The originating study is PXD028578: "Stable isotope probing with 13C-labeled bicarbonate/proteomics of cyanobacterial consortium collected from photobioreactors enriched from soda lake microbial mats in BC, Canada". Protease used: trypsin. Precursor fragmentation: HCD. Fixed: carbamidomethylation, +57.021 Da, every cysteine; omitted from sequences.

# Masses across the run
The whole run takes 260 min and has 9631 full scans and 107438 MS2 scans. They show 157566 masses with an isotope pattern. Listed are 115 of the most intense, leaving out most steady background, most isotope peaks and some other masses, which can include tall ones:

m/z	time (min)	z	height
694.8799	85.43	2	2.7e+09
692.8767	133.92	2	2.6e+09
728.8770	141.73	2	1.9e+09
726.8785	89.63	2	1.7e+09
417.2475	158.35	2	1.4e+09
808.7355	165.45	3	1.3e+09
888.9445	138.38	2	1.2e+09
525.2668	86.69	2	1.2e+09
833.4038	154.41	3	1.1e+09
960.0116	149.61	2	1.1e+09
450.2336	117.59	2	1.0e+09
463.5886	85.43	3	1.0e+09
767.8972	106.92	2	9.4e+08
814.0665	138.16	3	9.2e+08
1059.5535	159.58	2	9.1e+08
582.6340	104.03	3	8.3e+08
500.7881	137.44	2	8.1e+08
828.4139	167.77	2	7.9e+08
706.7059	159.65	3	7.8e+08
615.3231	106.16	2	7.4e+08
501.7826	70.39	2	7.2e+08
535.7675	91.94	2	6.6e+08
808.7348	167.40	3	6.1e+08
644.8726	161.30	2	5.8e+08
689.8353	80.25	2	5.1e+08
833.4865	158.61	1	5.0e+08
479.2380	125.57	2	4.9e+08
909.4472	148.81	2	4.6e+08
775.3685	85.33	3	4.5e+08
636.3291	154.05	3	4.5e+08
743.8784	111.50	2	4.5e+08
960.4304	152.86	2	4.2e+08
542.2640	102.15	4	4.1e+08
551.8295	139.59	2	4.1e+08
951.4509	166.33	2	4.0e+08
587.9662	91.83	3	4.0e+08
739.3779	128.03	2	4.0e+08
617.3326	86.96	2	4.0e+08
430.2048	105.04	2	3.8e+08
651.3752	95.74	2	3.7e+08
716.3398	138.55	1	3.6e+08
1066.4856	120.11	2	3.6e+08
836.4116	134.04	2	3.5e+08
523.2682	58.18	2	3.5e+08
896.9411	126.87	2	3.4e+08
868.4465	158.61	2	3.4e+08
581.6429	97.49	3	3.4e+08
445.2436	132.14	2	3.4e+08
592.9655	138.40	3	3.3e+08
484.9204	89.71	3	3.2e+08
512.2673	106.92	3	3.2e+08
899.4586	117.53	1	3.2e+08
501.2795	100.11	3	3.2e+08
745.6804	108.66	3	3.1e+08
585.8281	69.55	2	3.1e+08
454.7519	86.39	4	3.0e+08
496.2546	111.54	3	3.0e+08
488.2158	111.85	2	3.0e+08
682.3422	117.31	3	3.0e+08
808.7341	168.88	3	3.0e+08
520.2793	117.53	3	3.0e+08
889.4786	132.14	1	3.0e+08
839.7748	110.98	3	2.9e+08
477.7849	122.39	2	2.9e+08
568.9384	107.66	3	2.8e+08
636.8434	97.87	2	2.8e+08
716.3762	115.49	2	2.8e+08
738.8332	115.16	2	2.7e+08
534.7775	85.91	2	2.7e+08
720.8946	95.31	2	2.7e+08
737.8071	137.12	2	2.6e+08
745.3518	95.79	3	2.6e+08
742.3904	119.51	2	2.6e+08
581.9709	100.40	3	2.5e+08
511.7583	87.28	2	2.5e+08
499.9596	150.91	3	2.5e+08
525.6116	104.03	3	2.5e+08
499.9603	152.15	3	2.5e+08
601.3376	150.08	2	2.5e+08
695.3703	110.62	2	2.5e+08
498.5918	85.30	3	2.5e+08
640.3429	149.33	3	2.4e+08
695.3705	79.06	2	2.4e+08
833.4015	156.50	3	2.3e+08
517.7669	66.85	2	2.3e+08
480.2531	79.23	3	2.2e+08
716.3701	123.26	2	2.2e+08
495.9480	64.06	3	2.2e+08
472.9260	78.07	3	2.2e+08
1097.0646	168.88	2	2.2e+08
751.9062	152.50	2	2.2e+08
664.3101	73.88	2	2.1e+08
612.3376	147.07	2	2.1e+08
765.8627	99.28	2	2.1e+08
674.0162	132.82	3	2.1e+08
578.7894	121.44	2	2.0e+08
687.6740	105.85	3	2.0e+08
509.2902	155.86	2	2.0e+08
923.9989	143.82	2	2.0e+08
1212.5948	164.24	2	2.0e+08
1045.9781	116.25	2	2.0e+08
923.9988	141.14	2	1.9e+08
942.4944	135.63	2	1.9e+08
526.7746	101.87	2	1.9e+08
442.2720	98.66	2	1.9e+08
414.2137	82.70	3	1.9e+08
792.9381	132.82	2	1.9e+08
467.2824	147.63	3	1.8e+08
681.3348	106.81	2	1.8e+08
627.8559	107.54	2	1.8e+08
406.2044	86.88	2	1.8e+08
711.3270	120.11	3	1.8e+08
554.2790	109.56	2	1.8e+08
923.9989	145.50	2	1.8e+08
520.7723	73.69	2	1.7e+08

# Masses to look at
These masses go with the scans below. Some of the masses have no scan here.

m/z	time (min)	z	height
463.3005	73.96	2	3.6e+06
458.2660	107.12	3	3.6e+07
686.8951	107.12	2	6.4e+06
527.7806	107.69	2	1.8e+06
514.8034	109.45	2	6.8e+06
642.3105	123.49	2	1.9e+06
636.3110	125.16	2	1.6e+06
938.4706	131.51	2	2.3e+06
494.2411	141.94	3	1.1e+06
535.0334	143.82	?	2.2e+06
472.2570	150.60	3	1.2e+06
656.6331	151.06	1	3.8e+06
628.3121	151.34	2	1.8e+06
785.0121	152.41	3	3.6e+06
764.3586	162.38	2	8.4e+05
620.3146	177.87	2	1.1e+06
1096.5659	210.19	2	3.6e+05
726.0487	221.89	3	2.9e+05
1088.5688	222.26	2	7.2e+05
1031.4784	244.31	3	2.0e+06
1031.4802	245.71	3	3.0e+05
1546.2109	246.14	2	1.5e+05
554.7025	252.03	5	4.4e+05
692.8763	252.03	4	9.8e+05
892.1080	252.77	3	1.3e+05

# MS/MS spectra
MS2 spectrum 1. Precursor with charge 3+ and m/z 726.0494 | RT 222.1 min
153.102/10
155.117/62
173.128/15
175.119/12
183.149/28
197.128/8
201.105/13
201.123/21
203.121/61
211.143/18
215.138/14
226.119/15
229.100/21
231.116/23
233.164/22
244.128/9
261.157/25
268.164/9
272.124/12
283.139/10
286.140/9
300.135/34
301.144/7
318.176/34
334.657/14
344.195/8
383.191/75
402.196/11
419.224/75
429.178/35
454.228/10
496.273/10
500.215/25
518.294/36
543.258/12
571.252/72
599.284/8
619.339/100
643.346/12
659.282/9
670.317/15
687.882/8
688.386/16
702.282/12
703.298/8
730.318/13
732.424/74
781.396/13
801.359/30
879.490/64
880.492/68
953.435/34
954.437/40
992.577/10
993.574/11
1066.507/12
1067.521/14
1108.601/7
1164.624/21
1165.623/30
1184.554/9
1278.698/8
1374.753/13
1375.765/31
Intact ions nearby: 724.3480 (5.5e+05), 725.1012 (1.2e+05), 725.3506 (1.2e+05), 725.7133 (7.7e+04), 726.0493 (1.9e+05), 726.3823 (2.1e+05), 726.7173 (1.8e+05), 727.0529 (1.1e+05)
Best hit: VMPMAQ(deam)AAPLGDLFITVTGNK with an M+1 precursor [90%]
Fragment assignments:
ion	m/z
y6	619.339
y4	419.224
internal PLGD	383.191
y7	732.424
internal PMAQ(deam)AA	571.252
y8 13C	880.492
y8	879.490
a2	203.121
y5	518.294
internal PMAQ(deam)	429.178
y3	318.176
internal PMA	300.135
y13 13C	1375.765
b8	801.359
y11 13C	1165.623
internal PMAQ(deam)A	500.215
y2	261.157
b2	231.116
y11	1164.624
y13++ 13C	688.386
b7	730.318
y13	1374.753
internal PLGDLF	643.346
internal AQ(deam)A	272.124
y4-NH3	402.196
y9 13C	993.574
y9	992.577
internal PLGDL	496.273
internal PLG	268.164
internal LGD	286.140
y2-NH3	244.128
b6	659.282
y13++	687.882

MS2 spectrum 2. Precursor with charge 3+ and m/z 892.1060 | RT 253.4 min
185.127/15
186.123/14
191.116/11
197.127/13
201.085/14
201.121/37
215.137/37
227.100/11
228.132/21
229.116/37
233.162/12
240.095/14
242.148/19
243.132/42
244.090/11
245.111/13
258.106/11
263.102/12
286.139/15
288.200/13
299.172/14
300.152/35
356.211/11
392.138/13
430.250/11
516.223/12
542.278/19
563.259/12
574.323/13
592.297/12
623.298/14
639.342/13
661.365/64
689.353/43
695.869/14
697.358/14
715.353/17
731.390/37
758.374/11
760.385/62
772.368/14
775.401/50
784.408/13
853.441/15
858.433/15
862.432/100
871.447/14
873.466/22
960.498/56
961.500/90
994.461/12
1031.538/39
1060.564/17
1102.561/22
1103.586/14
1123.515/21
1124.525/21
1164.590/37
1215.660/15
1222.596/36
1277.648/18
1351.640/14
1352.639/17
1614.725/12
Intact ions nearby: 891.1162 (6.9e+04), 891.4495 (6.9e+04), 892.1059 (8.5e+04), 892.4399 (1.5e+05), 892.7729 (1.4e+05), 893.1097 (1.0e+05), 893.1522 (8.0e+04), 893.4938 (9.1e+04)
Best hit: TGEDLVEHIEVEFDVVSNPEFLR with an M+1 precursor [90%]
Fragment assignments:
ion	m/z
y7	862.432
y8	961.500
y5	661.365
y6	775.401
b11	1222.596
b10 13C	1124.525
b10	1123.515
y9	1060.564
y2	288.200
b5	516.223
y6-NH3	758.374

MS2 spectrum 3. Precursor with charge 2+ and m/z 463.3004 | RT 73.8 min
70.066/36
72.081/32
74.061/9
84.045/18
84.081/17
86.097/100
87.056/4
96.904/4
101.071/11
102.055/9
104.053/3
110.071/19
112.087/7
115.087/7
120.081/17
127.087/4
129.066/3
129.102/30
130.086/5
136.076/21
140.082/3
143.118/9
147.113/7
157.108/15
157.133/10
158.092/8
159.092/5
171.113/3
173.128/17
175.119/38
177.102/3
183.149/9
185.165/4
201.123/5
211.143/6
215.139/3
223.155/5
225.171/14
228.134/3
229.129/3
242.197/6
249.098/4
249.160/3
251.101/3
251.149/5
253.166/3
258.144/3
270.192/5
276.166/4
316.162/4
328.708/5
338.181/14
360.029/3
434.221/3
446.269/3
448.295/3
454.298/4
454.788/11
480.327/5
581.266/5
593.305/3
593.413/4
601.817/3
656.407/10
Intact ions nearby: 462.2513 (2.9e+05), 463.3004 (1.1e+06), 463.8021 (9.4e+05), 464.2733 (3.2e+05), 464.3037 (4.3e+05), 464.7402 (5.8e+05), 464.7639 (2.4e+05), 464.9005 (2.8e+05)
Best hit: RIPIISAR [98%]
Fragment assignments:
ion	m/z
immonium L/I	86.097
y1	175.119
immonium P	70.066
y1-H2O	157.108
precursor-NH3++	454.788
y6	656.407
y1-NH3	158.092
immonium R-NH3	112.087
a2	242.197
b2	270.192
b4	480.327
y6++	328.708
b5	593.413
y3-NH3	316.162
precursor-H2O++	454.298
y2-NH3	229.129
y4	446.269
b2-NH3	253.166

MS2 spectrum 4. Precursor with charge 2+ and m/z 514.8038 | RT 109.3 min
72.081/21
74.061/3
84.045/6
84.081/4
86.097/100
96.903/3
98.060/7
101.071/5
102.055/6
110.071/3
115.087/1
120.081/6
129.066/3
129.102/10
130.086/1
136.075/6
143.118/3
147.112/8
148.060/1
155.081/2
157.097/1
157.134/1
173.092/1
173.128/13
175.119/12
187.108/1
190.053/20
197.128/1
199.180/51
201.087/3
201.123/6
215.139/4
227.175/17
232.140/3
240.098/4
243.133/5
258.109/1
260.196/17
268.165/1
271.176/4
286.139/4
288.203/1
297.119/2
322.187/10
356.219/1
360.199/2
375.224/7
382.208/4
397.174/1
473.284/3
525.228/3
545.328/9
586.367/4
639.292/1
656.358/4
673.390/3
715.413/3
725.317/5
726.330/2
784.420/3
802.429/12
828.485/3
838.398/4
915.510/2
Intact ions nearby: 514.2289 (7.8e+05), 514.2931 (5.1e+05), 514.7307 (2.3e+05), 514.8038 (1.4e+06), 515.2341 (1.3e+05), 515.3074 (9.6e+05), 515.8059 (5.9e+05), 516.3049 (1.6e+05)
Best hit: LLEQGIDLK [99%]
Fragment assignments:
ion	m/z
immonium L/I	86.097
a2	199.180
y2	260.196
b2	227.175
y7	802.429
y1-H2O	129.102
y5	545.328
y1	147.112
y3	375.224
immonium E	102.055
immonium E-H2O	84.045
immonium Q	101.071
internal LE	243.133
y6-NH3	656.358
internal LE-CO	215.139
immonium K-NH3	84.081
internal GID	286.139
internal EQ-H2O	240.098
y6	673.390
y7-H2O	784.420
y8	915.510
internal EQ	258.109
b3	356.219
y1-NH3	130.086

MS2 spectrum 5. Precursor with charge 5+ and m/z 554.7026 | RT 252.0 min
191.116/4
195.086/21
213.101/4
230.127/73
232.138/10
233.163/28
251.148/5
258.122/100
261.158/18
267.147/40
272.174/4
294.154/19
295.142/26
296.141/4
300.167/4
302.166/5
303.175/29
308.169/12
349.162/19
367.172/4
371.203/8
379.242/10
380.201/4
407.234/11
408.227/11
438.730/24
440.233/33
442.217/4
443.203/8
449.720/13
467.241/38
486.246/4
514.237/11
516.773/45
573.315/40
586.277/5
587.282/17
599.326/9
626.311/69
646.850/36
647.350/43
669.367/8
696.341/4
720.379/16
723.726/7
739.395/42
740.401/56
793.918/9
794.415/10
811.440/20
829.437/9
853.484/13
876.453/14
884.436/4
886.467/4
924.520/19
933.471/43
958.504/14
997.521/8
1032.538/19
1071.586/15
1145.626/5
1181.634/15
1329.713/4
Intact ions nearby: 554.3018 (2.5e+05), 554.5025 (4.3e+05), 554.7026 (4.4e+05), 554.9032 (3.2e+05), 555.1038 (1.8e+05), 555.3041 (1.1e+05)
Best hit: AWLAASHFILAFFFLVGHLWHAGR with an M+2 precursor [99%]
Fragment assignments:
ion	m/z
b2	258.122
a2	230.127
y5	626.311
y6 13C	740.401
y9++	516.773
y11++ 13C	647.350
y8	933.471
y6	739.395
y10++	573.315
internal FF-CO	267.147
y8++	467.241
y11++	646.850
y4	440.233
y3	303.175
internal FI-CO	233.163
internal FF	295.142
y7++	438.730
internal GH	195.086
y9	1032.538
internal VGH	294.154
internal FI	261.158
y12++	720.379
b11	1181.634
b19++	1071.586
y7	876.453
internal GHL	308.169
internal LVGH	407.234
internal FFL	408.227
y13++ 13C	794.415
y2	232.138
y13++	793.918
y14++	829.437
b9	997.521
b3	371.203
internal ASHF	443.203
internal HL	251.148
y10	1145.626
internal WL-CO	272.174
b8	884.436
internal WL	300.167
internal AASH	367.172

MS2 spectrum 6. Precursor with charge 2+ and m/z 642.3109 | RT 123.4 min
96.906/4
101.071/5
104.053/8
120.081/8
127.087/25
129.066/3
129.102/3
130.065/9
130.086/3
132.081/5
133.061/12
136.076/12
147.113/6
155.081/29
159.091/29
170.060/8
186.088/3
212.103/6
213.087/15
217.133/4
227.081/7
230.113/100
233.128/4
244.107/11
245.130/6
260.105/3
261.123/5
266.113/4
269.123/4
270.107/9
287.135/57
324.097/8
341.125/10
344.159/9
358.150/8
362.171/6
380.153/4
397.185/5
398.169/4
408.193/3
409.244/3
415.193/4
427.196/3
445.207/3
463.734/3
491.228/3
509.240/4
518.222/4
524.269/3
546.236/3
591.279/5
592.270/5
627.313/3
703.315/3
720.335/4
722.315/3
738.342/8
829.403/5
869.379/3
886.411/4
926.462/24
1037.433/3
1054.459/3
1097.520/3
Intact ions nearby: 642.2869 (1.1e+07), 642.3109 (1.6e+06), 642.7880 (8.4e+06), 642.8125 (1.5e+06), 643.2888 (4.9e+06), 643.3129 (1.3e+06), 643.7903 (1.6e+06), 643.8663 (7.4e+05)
Best hit: WGNPGFTDYVK [90%]
Fragment assignments:
ion	m/z
immonium W	159.091
y8	926.462
immonium Y	136.076
b2	244.107
b3-NH3	341.125
immonium F	120.081
b3	358.150
y1	147.113
y7	829.403
internal PGFTD	518.222
internal GNP	269.123
y10	1097.520
y1-H2O	129.102
y1-NH3	130.086
y8++	463.734
y4	524.269
y3	409.244

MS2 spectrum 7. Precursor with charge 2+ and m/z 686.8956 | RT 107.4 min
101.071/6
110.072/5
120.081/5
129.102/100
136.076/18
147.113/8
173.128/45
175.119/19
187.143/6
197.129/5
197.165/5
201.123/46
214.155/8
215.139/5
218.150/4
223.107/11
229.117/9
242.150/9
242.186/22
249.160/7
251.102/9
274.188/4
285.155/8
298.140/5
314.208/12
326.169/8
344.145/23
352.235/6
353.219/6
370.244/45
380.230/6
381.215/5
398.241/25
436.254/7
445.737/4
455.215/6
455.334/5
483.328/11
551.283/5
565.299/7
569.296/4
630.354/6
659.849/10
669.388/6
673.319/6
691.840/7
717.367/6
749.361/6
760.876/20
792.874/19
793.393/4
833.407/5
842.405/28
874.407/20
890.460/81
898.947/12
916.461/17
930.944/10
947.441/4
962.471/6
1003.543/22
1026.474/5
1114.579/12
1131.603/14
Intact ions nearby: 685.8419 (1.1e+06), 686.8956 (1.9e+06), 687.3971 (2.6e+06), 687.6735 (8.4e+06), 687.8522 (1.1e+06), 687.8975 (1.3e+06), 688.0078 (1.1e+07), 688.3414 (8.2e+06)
Best hit: IKQIPLDEFAAK [99%]
Fragment assignments:
ion	m/z
y1-H2O	129.102
y8	890.460
y2-NH3	201.123
b3	370.244
y9	1003.543
b2	242.186
y10	1131.603
y10-NH3	1114.579
b4	483.328
internal PLD	326.169
y1	147.113
y5	565.299
y4	436.254
internal PLDE	455.215
y11++	630.354
immonium Q	101.071
b3-NH3	353.219
internal PLDEFA	673.319
b3-H2O	352.235
immonium F	120.081
a4	455.334
y8++	445.737
y2	218.150

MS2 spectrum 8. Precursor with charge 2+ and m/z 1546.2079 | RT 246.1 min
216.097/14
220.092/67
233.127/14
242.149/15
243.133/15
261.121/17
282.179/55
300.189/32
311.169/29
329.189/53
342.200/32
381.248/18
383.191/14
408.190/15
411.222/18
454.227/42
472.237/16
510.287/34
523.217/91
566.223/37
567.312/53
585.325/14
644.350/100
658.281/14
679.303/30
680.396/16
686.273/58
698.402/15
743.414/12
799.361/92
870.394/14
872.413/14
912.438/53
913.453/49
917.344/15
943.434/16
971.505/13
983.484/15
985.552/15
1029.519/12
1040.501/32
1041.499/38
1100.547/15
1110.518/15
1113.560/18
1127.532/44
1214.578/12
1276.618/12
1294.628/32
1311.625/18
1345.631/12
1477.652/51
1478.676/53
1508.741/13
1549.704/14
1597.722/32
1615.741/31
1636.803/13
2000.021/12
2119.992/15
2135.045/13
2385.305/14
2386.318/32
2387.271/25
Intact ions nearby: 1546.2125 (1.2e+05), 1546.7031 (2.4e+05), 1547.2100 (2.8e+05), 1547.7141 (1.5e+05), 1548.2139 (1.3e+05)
Best hit: EASIALLSNEDAEEAAPYFDYIIQSMSN [90%]
Fragment assignments:
ion	m/z
internal PYFDYI	799.361
internal PYFD	523.217
y2	220.092
internal PYFDY	686.273
b6-H2O	567.312
y12	1477.652
b5-H2O	454.227
y5	566.223
b16-NH3	1597.722
y6	679.303
b7-H2O	680.396
b5	472.237
internal PYF	408.190
b7	698.402
b4-H2O	383.191
b6	585.325
b12	1214.578

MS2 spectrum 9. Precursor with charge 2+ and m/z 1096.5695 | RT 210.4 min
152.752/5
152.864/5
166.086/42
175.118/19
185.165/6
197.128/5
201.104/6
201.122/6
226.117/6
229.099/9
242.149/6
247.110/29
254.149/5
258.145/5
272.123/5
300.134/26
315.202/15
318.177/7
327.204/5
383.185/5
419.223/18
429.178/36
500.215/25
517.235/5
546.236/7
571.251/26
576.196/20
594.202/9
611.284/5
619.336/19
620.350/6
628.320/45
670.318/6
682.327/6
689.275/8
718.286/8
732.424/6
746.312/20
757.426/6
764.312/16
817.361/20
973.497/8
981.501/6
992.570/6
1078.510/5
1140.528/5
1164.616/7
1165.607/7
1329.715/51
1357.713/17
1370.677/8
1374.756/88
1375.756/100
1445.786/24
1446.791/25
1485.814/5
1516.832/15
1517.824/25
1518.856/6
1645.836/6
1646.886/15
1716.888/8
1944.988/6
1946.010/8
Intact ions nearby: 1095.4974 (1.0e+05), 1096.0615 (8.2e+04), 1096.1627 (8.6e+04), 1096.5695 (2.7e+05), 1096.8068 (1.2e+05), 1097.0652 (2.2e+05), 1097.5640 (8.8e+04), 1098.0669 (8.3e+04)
Best hit: VM(ox)PMAQ(deam)AAPLGDLFITVTGNK with an M+1 precursor [90%]
Fragment assignments:
ion	m/z
y13 13C	1375.756
y13	1374.756
internal PMAQ(deam)	429.178
b2	247.110
internal PMA	300.134
internal PMAQ(deam)AA	571.251
y14 13C	1446.791
internal PMAQ(deam)A	500.215
y15 13C	1517.824
y14	1445.786
b7	746.312
b8	817.361
y6	619.336
y4	419.223
y13-NH3	1357.713
y15	1516.832
b2-H2O	229.099
y17	1716.888
y3	318.177
b5	546.236
y11	1164.616
y19	1944.988
y16	1645.836
y7	732.424
y9	992.570
internal VTG	258.145
b6-CH4SO	611.284
internal AQ(deam)A	272.123

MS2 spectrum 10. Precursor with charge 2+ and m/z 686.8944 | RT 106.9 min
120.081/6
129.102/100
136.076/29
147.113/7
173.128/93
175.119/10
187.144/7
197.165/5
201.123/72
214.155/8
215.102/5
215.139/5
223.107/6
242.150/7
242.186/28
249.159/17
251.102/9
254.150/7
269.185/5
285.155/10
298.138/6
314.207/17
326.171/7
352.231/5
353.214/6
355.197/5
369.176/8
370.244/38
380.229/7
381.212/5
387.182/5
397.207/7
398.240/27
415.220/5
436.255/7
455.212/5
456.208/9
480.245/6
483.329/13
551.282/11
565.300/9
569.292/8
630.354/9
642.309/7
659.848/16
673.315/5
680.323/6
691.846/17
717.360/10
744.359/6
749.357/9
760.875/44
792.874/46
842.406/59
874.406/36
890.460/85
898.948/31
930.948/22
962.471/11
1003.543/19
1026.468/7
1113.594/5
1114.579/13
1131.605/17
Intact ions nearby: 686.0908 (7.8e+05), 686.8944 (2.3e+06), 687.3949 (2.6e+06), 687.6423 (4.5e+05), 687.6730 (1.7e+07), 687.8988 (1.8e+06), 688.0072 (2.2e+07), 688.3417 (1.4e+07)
Same precursor as scan 7. Recurring here: scan 7's b4, y1, y4, y5, y8, y9, y10 and y11++.
Best hit: IKQIPLDEFAAK [99%]
Fragment assignments:
ion	m/z
y1-H2O	129.102
y8	890.460
y2-NH3	201.123
b3	370.244
b2	242.186
y9	1003.543
y10	1131.605
b4	483.329
y10-NH3	1114.579
y11++	630.354
y5	565.300
y1	147.113
y4	436.255
y7++	397.207
internal PLD	326.171
b3-NH3	353.214
immonium F	120.081
y6	680.323
b3-H2O	352.231
internal PLDEFA	673.315
internal PLDE	455.212
y10-H2O	1113.594

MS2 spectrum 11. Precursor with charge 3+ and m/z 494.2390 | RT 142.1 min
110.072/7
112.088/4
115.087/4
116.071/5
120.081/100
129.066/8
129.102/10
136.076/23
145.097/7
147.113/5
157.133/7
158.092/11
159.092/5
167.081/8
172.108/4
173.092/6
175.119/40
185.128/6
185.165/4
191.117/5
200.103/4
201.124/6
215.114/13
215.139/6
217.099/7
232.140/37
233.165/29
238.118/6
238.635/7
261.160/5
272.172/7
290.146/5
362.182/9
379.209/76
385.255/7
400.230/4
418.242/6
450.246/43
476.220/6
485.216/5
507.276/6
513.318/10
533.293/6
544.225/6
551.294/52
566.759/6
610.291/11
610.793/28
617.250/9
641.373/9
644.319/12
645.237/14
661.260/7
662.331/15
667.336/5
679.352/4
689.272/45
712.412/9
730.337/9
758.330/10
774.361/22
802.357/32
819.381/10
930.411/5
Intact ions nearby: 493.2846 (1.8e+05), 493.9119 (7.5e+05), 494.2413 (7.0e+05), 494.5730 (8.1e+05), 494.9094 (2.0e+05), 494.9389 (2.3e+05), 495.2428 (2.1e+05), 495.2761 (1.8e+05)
Best hit: none found

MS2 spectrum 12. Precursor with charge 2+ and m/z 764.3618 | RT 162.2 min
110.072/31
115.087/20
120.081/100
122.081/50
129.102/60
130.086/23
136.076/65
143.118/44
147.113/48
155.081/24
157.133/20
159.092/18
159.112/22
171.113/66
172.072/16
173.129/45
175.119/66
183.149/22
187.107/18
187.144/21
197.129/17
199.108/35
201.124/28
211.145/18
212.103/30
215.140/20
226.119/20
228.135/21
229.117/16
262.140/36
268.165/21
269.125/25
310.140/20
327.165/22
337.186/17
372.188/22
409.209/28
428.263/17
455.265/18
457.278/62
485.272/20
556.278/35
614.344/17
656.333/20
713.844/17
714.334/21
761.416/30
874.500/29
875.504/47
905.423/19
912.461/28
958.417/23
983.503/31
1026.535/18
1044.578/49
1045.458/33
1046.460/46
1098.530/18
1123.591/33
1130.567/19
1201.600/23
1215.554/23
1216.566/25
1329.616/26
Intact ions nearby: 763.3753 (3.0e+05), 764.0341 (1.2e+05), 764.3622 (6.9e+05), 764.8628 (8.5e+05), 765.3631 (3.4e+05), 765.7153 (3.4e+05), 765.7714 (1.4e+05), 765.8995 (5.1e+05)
Best hit: TPNGLSSWEFFDK [99%]
Fragment assignments:
ion	m/z
immonium F	120.081
a2	171.113
y1-H2O	129.102
y1	147.113
y2	262.140
b2	199.108
y4	556.278
y8	1045.458
y3	409.209
y11	1329.616
internal PNG	269.125
y10 13C	1216.566
y10	1215.554
y1-NH3	130.086
y7	958.417
internal NGLS	372.188
immonium W	159.092
y12++	713.844

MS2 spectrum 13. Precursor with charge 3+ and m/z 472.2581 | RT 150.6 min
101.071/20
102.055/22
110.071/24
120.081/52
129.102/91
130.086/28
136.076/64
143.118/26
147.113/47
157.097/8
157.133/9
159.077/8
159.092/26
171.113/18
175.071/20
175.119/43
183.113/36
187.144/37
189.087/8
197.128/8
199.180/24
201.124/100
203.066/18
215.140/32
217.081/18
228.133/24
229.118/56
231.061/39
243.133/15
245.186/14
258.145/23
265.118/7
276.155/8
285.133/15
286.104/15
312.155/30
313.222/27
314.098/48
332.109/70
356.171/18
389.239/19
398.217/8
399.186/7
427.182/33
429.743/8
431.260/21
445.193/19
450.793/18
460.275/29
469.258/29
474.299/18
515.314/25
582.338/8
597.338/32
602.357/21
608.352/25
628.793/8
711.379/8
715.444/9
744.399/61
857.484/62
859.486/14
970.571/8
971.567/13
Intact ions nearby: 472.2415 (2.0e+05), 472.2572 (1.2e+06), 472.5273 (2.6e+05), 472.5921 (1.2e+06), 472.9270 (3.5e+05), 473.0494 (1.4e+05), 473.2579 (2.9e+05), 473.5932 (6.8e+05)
Best hit: IDDTIIFHALEK [99%]
Fragment assignments:
ion	m/z
a2	201.124
y1-H2O	129.102
internal DDT	332.109
y7	857.484
y6	744.399
b2	229.118
immonium F	120.081
internal DDT-H2O	314.098
y1	147.113
b4-H2O	427.182
y5	597.338
internal IFHA	469.258
y4	460.275
y1-NH3	130.086
immonium H	110.071
y2-H2O	258.145
immonium E	102.055
y3	389.239
b4	445.193
internal FHA	356.171
y8	970.571
internal IFH	398.217
y2	276.155

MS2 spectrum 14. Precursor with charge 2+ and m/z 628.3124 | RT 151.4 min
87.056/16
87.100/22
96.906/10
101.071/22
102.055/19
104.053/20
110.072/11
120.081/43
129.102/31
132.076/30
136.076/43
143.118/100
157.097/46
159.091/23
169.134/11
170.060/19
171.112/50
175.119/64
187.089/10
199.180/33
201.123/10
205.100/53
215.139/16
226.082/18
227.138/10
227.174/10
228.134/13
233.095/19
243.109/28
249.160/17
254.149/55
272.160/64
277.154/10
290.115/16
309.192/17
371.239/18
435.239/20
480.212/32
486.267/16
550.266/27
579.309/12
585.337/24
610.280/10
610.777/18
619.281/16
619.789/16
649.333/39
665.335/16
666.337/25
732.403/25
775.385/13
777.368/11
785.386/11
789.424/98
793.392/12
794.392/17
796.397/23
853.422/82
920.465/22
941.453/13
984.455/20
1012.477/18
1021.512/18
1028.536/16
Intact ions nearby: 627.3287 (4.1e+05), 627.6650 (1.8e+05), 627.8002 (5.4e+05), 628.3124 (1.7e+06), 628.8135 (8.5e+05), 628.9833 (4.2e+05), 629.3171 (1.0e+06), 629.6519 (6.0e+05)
Best hit: GITMGFVDLM(ox)R [99%]
Fragment assignments:
ion	m/z
a2	143.118
y7-CH4SO	789.424
y7	853.422
y1	175.119
b3	272.160
b3-H2O	254.149
b2	171.112
immonium F	120.081
y5	649.333
y4	550.266
y6-CH4SO	732.403
y5-CH4SO	585.337
y6	796.397
y8-CH4SO	920.465
y8	984.455
y3	435.239
immonium M	104.053
y3-CH4SO	371.239
y9-CH4SO	1021.512
y4-CH4SO	486.267
internal TMG	290.115

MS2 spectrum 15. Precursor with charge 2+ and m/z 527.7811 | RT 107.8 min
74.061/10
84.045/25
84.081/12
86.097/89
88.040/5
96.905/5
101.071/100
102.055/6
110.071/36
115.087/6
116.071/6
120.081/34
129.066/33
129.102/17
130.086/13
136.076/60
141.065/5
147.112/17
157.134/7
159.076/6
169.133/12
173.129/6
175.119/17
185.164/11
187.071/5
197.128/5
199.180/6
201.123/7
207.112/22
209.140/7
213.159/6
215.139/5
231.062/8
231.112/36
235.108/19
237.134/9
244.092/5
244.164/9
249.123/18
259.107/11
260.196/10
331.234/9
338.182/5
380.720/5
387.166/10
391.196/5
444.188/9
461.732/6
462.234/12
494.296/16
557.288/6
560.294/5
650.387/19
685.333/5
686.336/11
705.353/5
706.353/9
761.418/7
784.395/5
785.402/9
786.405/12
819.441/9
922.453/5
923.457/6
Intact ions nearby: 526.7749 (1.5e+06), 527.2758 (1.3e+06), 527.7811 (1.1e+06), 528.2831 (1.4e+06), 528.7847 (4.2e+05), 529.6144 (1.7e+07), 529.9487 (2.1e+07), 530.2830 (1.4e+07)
Best hit: EFQGVYALK [95%]
Fragment assignments:
ion	m/z
immonium Q	101.071
immonium L/I	86.097
immonium Y	136.076
immonium F	120.081
immonium E-H2O	84.045
y6	650.387
a2	249.123
y1	147.112
y1-H2O	129.102
y4	494.296
y1-NH3	130.086
immonium K-NH3	84.081
b2-H2O	259.107
b3-H2O	387.166
y2	260.196
b4-H2O	444.188
y3	331.234
y7-NH3	761.418
a1	102.055
internal GVYA	391.196

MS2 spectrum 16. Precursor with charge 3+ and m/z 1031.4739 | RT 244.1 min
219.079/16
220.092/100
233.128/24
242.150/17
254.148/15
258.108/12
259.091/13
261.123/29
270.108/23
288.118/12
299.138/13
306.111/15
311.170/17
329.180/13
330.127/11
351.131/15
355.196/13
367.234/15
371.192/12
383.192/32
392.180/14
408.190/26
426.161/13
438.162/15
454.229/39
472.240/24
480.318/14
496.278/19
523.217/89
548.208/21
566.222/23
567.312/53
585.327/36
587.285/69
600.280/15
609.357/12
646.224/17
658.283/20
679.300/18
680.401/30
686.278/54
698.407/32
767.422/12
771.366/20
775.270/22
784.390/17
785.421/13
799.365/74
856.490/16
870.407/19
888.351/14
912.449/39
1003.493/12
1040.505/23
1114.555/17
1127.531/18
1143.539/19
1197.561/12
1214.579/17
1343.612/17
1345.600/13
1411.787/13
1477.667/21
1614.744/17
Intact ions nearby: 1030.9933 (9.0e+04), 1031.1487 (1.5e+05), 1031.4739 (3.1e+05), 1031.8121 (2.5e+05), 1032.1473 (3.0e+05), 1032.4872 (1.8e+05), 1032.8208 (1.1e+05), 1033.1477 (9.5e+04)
Best hit: EASIALLSNEDAEEAAPYFDYIIQSMSN with an M+1 precursor [90%]
Fragment assignments:
ion	m/z
y2	220.092
internal PYFD	523.217
internal PYFDYI	799.365
internal PYFDY	686.278
b6-H2O	567.312
b5-H2O	454.229
b6	585.327
b4-H2O	383.192
b7	698.407
b7-H2O	680.401
internal PYF	408.190
b5	472.240
b3-H2O	270.108
y5	566.222
y12	1477.667
y5-H2O	548.208
b11	1143.539
y6	679.300
internal IQS-H2O	311.170
b13	1343.612
b12	1214.579
b16	1614.744
internal SMS	306.111
y3	351.131
y4	438.162
internal DYI	392.180
internal YFD	426.161
internal IQS	329.180
b8-H2O	767.422
b3	288.118
b12-NH3	1197.561
internal AEE	330.127

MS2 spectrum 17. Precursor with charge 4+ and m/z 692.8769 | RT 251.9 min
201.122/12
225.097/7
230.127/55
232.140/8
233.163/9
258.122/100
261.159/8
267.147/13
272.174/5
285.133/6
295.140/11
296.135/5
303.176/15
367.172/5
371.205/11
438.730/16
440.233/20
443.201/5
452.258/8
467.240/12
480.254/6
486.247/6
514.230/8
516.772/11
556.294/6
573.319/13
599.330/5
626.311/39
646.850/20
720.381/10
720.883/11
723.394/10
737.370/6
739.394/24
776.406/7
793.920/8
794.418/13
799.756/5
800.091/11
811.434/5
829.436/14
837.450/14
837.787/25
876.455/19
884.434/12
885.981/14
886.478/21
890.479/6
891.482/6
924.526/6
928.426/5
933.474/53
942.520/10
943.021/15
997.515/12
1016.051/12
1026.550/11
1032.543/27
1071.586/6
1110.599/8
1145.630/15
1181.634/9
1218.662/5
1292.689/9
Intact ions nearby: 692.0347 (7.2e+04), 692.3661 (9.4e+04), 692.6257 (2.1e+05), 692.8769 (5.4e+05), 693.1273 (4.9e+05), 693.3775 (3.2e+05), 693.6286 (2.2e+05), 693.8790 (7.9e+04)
Best hit: AWLAASHFILAFFFLVGHLWHAGR with an M+1 precursor [99%]
Fragment assignments:
ion	m/z
b2	258.122
a2	230.127
y8	933.474
y5	626.311
y9	1032.543
y22+++ 13C	837.787
y6	739.394
y15++ 13C	886.478
y4	440.233
y11++	646.850
y7	876.455
y7++	438.730
y10	1145.630
y3	303.176
y16++ 13C	943.021
y15++	885.981
y14++	829.436
y22+++	837.450
internal FF-CO	267.147
y10++	573.319
y13++ 13C	794.418
y17++	1016.051
y8++	467.240
b8	884.434
b9	997.515
y21+++ 13C	800.091
internal FF	295.140
y9++	516.772
y12++ 13C	720.883
b3	371.205
y16++	942.520
y12++	720.381
y18+++	723.394
internal FI-CO	233.163
y11	1292.689
b11	1181.634
y13++	793.920
y2	232.140
b10	1110.599
internal FI	261.159
internal SH	225.097
b19++	1071.586
b7	737.370
internal HF	285.133
internal ASH	296.135
y21+++	799.756
internal AASH	367.172
internal ASHF	443.201

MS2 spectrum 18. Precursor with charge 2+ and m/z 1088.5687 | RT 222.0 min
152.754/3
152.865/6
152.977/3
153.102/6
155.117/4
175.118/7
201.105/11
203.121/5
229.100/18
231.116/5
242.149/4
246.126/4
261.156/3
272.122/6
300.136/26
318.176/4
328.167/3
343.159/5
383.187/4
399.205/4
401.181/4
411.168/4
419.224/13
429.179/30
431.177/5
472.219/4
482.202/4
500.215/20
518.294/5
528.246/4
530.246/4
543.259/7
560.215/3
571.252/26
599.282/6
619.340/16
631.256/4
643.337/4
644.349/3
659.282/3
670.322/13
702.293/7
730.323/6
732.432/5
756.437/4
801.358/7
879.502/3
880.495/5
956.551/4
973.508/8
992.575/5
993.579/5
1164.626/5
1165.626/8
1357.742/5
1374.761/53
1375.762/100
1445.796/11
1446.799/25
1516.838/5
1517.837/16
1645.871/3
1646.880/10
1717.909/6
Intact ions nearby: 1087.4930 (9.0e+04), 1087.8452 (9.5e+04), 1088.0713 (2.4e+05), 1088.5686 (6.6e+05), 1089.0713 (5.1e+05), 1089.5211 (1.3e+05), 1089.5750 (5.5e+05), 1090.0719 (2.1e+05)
Best hit: VMPMAQ(deam)AAPLGDLFITVTGNK with an M+1 precursor [90%]
Fragment assignments:
ion	m/z
y13 13C	1375.762
y13	1374.761
internal PMAQ(deam)	429.179
internal PMAQ(deam)AA	571.252
internal PMA	300.136
y14 13C	1446.799
internal PMAQ(deam)A	500.215
y15 13C	1517.837
y6	619.340
y4	419.224
y14	1445.796
y16 13C	1646.880
y11 13C	1165.626
b8	801.358
internal AQ(deam)A	272.122
b7	730.323
y5	518.294
y11	1164.626
a2	203.121
y9 13C	993.579
y15	1516.838
y9	992.575
internal MPMA	431.177
y13-NH3	1357.742
y7	732.432
b2	231.116
internal AQ(deam)AA	343.159
y3	318.176
b5	530.246
y8	879.502
b3	328.167
b6	659.282
y16	1645.871
y2	261.156

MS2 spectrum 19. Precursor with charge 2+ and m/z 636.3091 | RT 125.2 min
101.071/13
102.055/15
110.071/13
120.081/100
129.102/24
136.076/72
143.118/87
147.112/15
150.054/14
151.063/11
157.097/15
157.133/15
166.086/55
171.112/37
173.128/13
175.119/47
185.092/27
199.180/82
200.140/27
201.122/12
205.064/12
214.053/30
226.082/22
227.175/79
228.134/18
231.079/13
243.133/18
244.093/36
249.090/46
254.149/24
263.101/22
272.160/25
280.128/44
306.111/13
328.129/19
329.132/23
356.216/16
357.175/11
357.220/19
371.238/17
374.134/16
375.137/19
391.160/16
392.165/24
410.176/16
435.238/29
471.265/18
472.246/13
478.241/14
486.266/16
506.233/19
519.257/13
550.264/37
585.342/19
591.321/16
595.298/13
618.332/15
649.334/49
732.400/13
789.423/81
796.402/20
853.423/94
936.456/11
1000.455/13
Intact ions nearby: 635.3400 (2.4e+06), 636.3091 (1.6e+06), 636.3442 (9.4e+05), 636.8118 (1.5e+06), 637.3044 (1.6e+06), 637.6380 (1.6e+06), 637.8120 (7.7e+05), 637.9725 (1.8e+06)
Relative to scan 14, this peptide measures about 15.99 Da heavier. The peaks in common include that scan's b2, b3, y1, y3, y4, y5, y6 and y7. Moved by the same mass: scan 14's y8 to 1000.455.
Best hit: GITM(ox)GFVDLM(ox)R [99%]
Fragment assignments:
ion	m/z
immonium F	120.081
y7	853.423
a2	143.118
y7-CH4SO	789.423
y5	649.334
y1	175.119
b2	171.112
y4	550.264
y3	435.238
b3	272.160
b3-H2O	254.149
y6	796.402
y3-CH4SO	371.238
y4-CH4SO	486.266
y6-CH4SO	732.400
internal TM(ox)G	306.111
y8	1000.455
y8-CH4SO	936.456

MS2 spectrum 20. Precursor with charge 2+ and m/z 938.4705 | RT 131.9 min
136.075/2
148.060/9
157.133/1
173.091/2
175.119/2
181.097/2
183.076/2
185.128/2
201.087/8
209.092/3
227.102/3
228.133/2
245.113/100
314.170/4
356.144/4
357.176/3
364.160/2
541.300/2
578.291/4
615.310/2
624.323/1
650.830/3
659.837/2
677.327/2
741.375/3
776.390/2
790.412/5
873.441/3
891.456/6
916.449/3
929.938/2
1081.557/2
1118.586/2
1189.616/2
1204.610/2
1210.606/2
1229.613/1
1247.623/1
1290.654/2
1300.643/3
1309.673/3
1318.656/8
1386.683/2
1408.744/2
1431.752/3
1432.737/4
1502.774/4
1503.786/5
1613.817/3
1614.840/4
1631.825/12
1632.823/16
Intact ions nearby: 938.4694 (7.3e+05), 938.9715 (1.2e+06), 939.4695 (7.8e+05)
Best hit: EAIPEHITPTGTALAEPE [99%]
Fragment assignments:
ion	m/z
y2	245.113
b16 13C	1632.823
b16	1631.825
y1	148.060
b2	201.087
b13	1318.656
b8	891.456
b7	790.412
b15 13C	1503.786
b15	1502.774
internal PEHIT	578.291
b3	314.170
y3-H2O	356.144
y2-H2O	227.102
b13-H2O++	650.830
b16-H2O	1613.817
b13-H2O	1300.643
internal TPTG	357.176
b14	1431.752
b8-H2O	873.441
internal PEH	364.160
b6	677.327
a2	173.091
b2-H2O	183.076
b12-H2O++	615.310
b13++	659.837
internal AI	185.128
internal PTGTAL	541.300
b12	1247.623
b12-H2O	1229.613
b12++	624.323
internal AI-CO	157.133

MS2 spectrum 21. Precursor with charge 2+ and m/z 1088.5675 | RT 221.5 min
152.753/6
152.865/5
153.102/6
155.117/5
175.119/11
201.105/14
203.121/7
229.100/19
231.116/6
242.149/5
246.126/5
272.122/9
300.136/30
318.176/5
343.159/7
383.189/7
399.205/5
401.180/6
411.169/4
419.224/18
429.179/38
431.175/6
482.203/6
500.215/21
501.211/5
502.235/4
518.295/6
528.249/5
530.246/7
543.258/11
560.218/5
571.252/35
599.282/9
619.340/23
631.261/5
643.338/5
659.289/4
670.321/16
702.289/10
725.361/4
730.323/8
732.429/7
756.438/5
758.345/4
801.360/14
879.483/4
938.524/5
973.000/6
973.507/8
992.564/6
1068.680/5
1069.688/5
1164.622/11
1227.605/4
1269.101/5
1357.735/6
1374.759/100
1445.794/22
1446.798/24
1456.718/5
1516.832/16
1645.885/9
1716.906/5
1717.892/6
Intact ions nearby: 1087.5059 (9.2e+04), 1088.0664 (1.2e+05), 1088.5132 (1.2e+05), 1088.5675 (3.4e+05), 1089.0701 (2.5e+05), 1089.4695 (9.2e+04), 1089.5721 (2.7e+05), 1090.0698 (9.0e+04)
Best hit: VMPMAQ(deam)AAPLGDLFITVTGNK with an M+1 precursor [90%]
Fragment assignments:
ion	m/z
y13	1374.759
internal PMAQ(deam)	429.179
internal PMAQ(deam)AA	571.252
internal PMA	300.136
y14 13C	1446.798
y6	619.340
y14	1445.794
internal PMAQ(deam)A	500.215
internal MP	229.100
y4	419.224
y15	1516.832
b8	801.360
internal MP-CO	201.105
y11	1164.622
y16	1645.885
internal AQ(deam)A	272.122
y19++ 13C	973.507
b7	730.323
y7	732.429
b5	530.246
internal PLGD	383.189
internal AQ(deam)AA	343.159
a2	203.121
y5	518.295
y19++	973.000
y9	992.564
b2	231.116
y13-NH3	1357.735
internal MPMA	431.175
y3	318.176
y17	1716.906
internal PLGDLF	643.338
y8	879.483
b6	659.289

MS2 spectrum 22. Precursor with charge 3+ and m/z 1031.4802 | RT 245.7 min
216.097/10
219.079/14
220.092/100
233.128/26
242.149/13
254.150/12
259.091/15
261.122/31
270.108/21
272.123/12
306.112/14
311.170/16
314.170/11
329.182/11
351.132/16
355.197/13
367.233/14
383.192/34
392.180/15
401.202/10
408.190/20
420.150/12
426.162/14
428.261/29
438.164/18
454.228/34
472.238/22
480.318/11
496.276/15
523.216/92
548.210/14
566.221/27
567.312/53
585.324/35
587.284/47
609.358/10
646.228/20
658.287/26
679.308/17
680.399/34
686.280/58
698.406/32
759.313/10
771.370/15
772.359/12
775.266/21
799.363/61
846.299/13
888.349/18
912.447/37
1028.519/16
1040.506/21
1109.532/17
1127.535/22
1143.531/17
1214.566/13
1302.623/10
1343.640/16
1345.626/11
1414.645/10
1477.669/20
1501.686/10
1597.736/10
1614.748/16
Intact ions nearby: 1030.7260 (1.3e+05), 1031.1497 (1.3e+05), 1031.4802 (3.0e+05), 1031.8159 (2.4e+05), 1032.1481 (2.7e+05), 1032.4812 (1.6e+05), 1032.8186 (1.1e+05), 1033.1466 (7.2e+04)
Best hit: EASIALLSNEDAEEAAPYFDYIIQSMSN with an M+1 precursor [90%]
Fragment assignments:
ion	m/z
y2	220.092
internal PYFD	523.216
internal PYFDYI	799.363
internal PYFDY	686.280
b6-H2O	567.312
b6	585.324
b5-H2O	454.228
b7-H2O	680.399
b4-H2O	383.192
b7	698.406
y5	566.221
b5	472.238
b3-H2O	270.108
internal PYF	408.190
y12	1477.669
y4	438.164
y6	679.308
b13	1343.640
b16	1614.748
y3	351.132
b10	1028.519
internal IQS-H2O	311.170
internal DYI	392.180
y5-H2O	548.210
internal SMS	306.112
internal YFD	426.162
y4-H2O	420.150
internal EAA	272.123
internal IQS	329.182
b16-NH3	1597.736
b4	401.202

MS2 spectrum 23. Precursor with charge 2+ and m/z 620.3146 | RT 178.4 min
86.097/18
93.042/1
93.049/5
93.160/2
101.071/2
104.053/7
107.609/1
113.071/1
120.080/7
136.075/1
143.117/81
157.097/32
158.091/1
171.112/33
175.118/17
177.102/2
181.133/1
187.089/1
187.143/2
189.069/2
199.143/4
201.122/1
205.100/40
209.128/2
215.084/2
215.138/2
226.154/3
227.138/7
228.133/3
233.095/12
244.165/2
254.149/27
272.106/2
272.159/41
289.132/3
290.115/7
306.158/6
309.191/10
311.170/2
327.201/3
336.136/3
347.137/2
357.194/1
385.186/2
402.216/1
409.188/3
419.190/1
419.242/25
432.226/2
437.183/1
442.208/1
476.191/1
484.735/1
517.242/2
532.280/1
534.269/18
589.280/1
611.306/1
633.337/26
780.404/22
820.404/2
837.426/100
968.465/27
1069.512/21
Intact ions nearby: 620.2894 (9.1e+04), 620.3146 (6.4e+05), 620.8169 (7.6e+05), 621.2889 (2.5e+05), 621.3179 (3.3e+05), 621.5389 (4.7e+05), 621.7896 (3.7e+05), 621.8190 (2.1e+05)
Compared with scan 14, the neutral mass is about 16.00 Da lighter. Shared peaks include that scan's b2, b3 and y1. Shifted by that mass: scan 14's y3 to 419.242, y4 to 534.269, y5 to 633.337, y6 to 780.404, y7 to 837.426.
Best hit: GITMGFVDLMR [99%]
Fragment assignments:
ion	m/z
y7	837.426
a2	143.117
b3	272.159
internal TM-CO	205.100
b2	171.112
b3-H2O	254.149
y8	968.465
y5	633.337
y3	419.242
y6	780.404
y9	1069.512
immonium L/I	86.097
y4	534.269
y1	175.118
internal TM	233.095
internal TMG	290.115
immonium M	104.053
immonium F	120.080
y2	306.158
y2-NH3	289.132
internal MGF	336.136
internal TMG-H2O	272.106
internal MG	189.069
b4-H2O	385.186
a3	244.165
internal IT	215.138
internal IT-CO	187.143
internal TM-H2O	215.084
y7-NH3	820.404
y4-NH3	517.242
internal GFVD	419.190
precursor-H2O++	611.306
internal TMGF	437.183
y3-NH3	402.216
b6-H2O	589.280
b5-H2O	442.208
y8++	484.735
y1-NH3	158.091

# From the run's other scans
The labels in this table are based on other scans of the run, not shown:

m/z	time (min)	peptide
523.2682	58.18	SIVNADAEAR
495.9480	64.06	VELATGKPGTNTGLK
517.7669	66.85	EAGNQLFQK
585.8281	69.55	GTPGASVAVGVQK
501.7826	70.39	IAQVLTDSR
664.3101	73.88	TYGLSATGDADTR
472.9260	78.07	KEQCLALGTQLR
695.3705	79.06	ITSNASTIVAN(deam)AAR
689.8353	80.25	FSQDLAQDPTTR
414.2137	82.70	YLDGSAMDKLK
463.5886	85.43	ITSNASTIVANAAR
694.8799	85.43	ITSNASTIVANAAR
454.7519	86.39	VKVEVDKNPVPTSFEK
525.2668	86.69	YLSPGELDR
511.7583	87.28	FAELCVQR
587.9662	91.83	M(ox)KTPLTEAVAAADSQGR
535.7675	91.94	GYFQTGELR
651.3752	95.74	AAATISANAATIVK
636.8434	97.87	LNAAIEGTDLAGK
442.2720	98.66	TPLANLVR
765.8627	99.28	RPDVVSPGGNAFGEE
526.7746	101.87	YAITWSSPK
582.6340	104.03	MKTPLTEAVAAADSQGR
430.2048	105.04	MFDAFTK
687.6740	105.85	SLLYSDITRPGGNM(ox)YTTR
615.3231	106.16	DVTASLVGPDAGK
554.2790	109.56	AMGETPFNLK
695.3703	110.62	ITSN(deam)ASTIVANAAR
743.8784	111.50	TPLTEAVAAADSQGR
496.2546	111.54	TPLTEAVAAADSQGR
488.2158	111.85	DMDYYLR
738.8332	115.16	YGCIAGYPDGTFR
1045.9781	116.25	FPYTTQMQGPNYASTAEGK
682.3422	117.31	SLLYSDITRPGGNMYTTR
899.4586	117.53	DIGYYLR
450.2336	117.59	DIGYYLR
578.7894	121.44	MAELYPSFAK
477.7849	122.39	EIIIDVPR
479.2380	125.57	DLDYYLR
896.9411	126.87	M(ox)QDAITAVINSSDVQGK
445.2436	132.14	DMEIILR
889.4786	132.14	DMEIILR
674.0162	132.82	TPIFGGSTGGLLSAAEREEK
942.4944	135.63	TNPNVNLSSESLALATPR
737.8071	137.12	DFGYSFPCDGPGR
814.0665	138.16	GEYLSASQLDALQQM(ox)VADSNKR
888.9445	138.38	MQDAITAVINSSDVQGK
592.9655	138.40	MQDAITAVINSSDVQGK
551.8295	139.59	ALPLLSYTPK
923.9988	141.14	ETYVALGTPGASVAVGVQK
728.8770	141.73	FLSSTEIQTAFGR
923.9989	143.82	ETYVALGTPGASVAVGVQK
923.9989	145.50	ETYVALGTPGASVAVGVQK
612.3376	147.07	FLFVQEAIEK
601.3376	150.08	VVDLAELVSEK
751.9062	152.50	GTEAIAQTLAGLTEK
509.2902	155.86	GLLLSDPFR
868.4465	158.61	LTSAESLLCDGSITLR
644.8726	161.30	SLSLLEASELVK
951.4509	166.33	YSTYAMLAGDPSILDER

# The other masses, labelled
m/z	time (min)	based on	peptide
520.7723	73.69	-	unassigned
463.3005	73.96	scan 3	RIPIISAR
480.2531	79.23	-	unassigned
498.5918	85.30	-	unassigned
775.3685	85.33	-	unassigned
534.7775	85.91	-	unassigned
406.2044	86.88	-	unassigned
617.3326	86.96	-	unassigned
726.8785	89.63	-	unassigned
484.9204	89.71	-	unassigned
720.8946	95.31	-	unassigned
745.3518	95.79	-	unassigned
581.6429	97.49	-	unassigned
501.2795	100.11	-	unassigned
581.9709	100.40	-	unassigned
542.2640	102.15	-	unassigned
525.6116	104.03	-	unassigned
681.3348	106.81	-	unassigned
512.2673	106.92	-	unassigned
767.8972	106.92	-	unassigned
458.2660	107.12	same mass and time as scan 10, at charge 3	IKQIPLDEFAAK
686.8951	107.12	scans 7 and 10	IKQIPLDEFAAK
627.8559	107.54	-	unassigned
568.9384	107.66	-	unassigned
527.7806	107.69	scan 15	EFQGVYALK
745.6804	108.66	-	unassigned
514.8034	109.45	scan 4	LLEQGIDLK
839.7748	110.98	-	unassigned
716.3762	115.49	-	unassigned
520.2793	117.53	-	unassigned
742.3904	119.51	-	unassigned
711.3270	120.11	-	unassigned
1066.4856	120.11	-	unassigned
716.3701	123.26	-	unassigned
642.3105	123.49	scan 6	WGNPGFTDYVK
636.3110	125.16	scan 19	GITM(ox)GFVDLM(ox)R
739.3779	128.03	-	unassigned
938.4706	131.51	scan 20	EAIPEHITPTGTALAEPE
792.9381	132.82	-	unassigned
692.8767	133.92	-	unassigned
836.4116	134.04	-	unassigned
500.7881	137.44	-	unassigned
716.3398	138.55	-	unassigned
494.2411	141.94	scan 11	unassigned
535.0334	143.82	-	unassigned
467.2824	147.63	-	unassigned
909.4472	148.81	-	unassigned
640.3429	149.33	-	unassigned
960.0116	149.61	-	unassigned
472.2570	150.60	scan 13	IDDTIIFHALEK
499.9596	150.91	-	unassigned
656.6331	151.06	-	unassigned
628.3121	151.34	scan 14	GITMGFVDLM(ox)R
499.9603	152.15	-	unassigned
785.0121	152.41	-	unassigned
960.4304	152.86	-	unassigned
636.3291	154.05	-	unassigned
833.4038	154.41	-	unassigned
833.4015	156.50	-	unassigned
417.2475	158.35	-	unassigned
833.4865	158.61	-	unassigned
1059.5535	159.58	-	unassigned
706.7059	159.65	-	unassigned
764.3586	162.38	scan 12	TPNGLSSWEFFDK
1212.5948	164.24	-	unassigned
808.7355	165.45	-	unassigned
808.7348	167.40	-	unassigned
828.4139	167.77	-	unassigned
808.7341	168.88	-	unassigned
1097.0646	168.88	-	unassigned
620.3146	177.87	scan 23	GITMGFVDLMR
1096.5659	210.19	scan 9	VM(ox)PMAQ(deam)AAPLGDLFITVTGNK with an M+1 precursor
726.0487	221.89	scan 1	VMPMAQ(deam)AAPLGDLFITVTGNK with an M+1 precursor
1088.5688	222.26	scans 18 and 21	VMPMAQ(deam)AAPLGDLFITVTGNK with an M+1 precursor
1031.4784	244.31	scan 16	EASIALLSNEDAEEAAPYFDYIIQSMSN with an M+1 precursor
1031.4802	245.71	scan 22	EASIALLSNEDAEEAAPYFDYIIQSMSN with an M+1 precursor
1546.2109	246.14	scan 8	EASIALLSNEDAEEAAPYFDYIIQSMSN
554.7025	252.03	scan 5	AWLAASHFILAFFFLVGHLWHAGR with an M+2 precursor
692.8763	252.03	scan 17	AWLAASHFILAFFFLVGHLWHAGR with an M+1 precursor
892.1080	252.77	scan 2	TGEDLVEHIEVEFDVVSNPEFLR with an M+1 precursor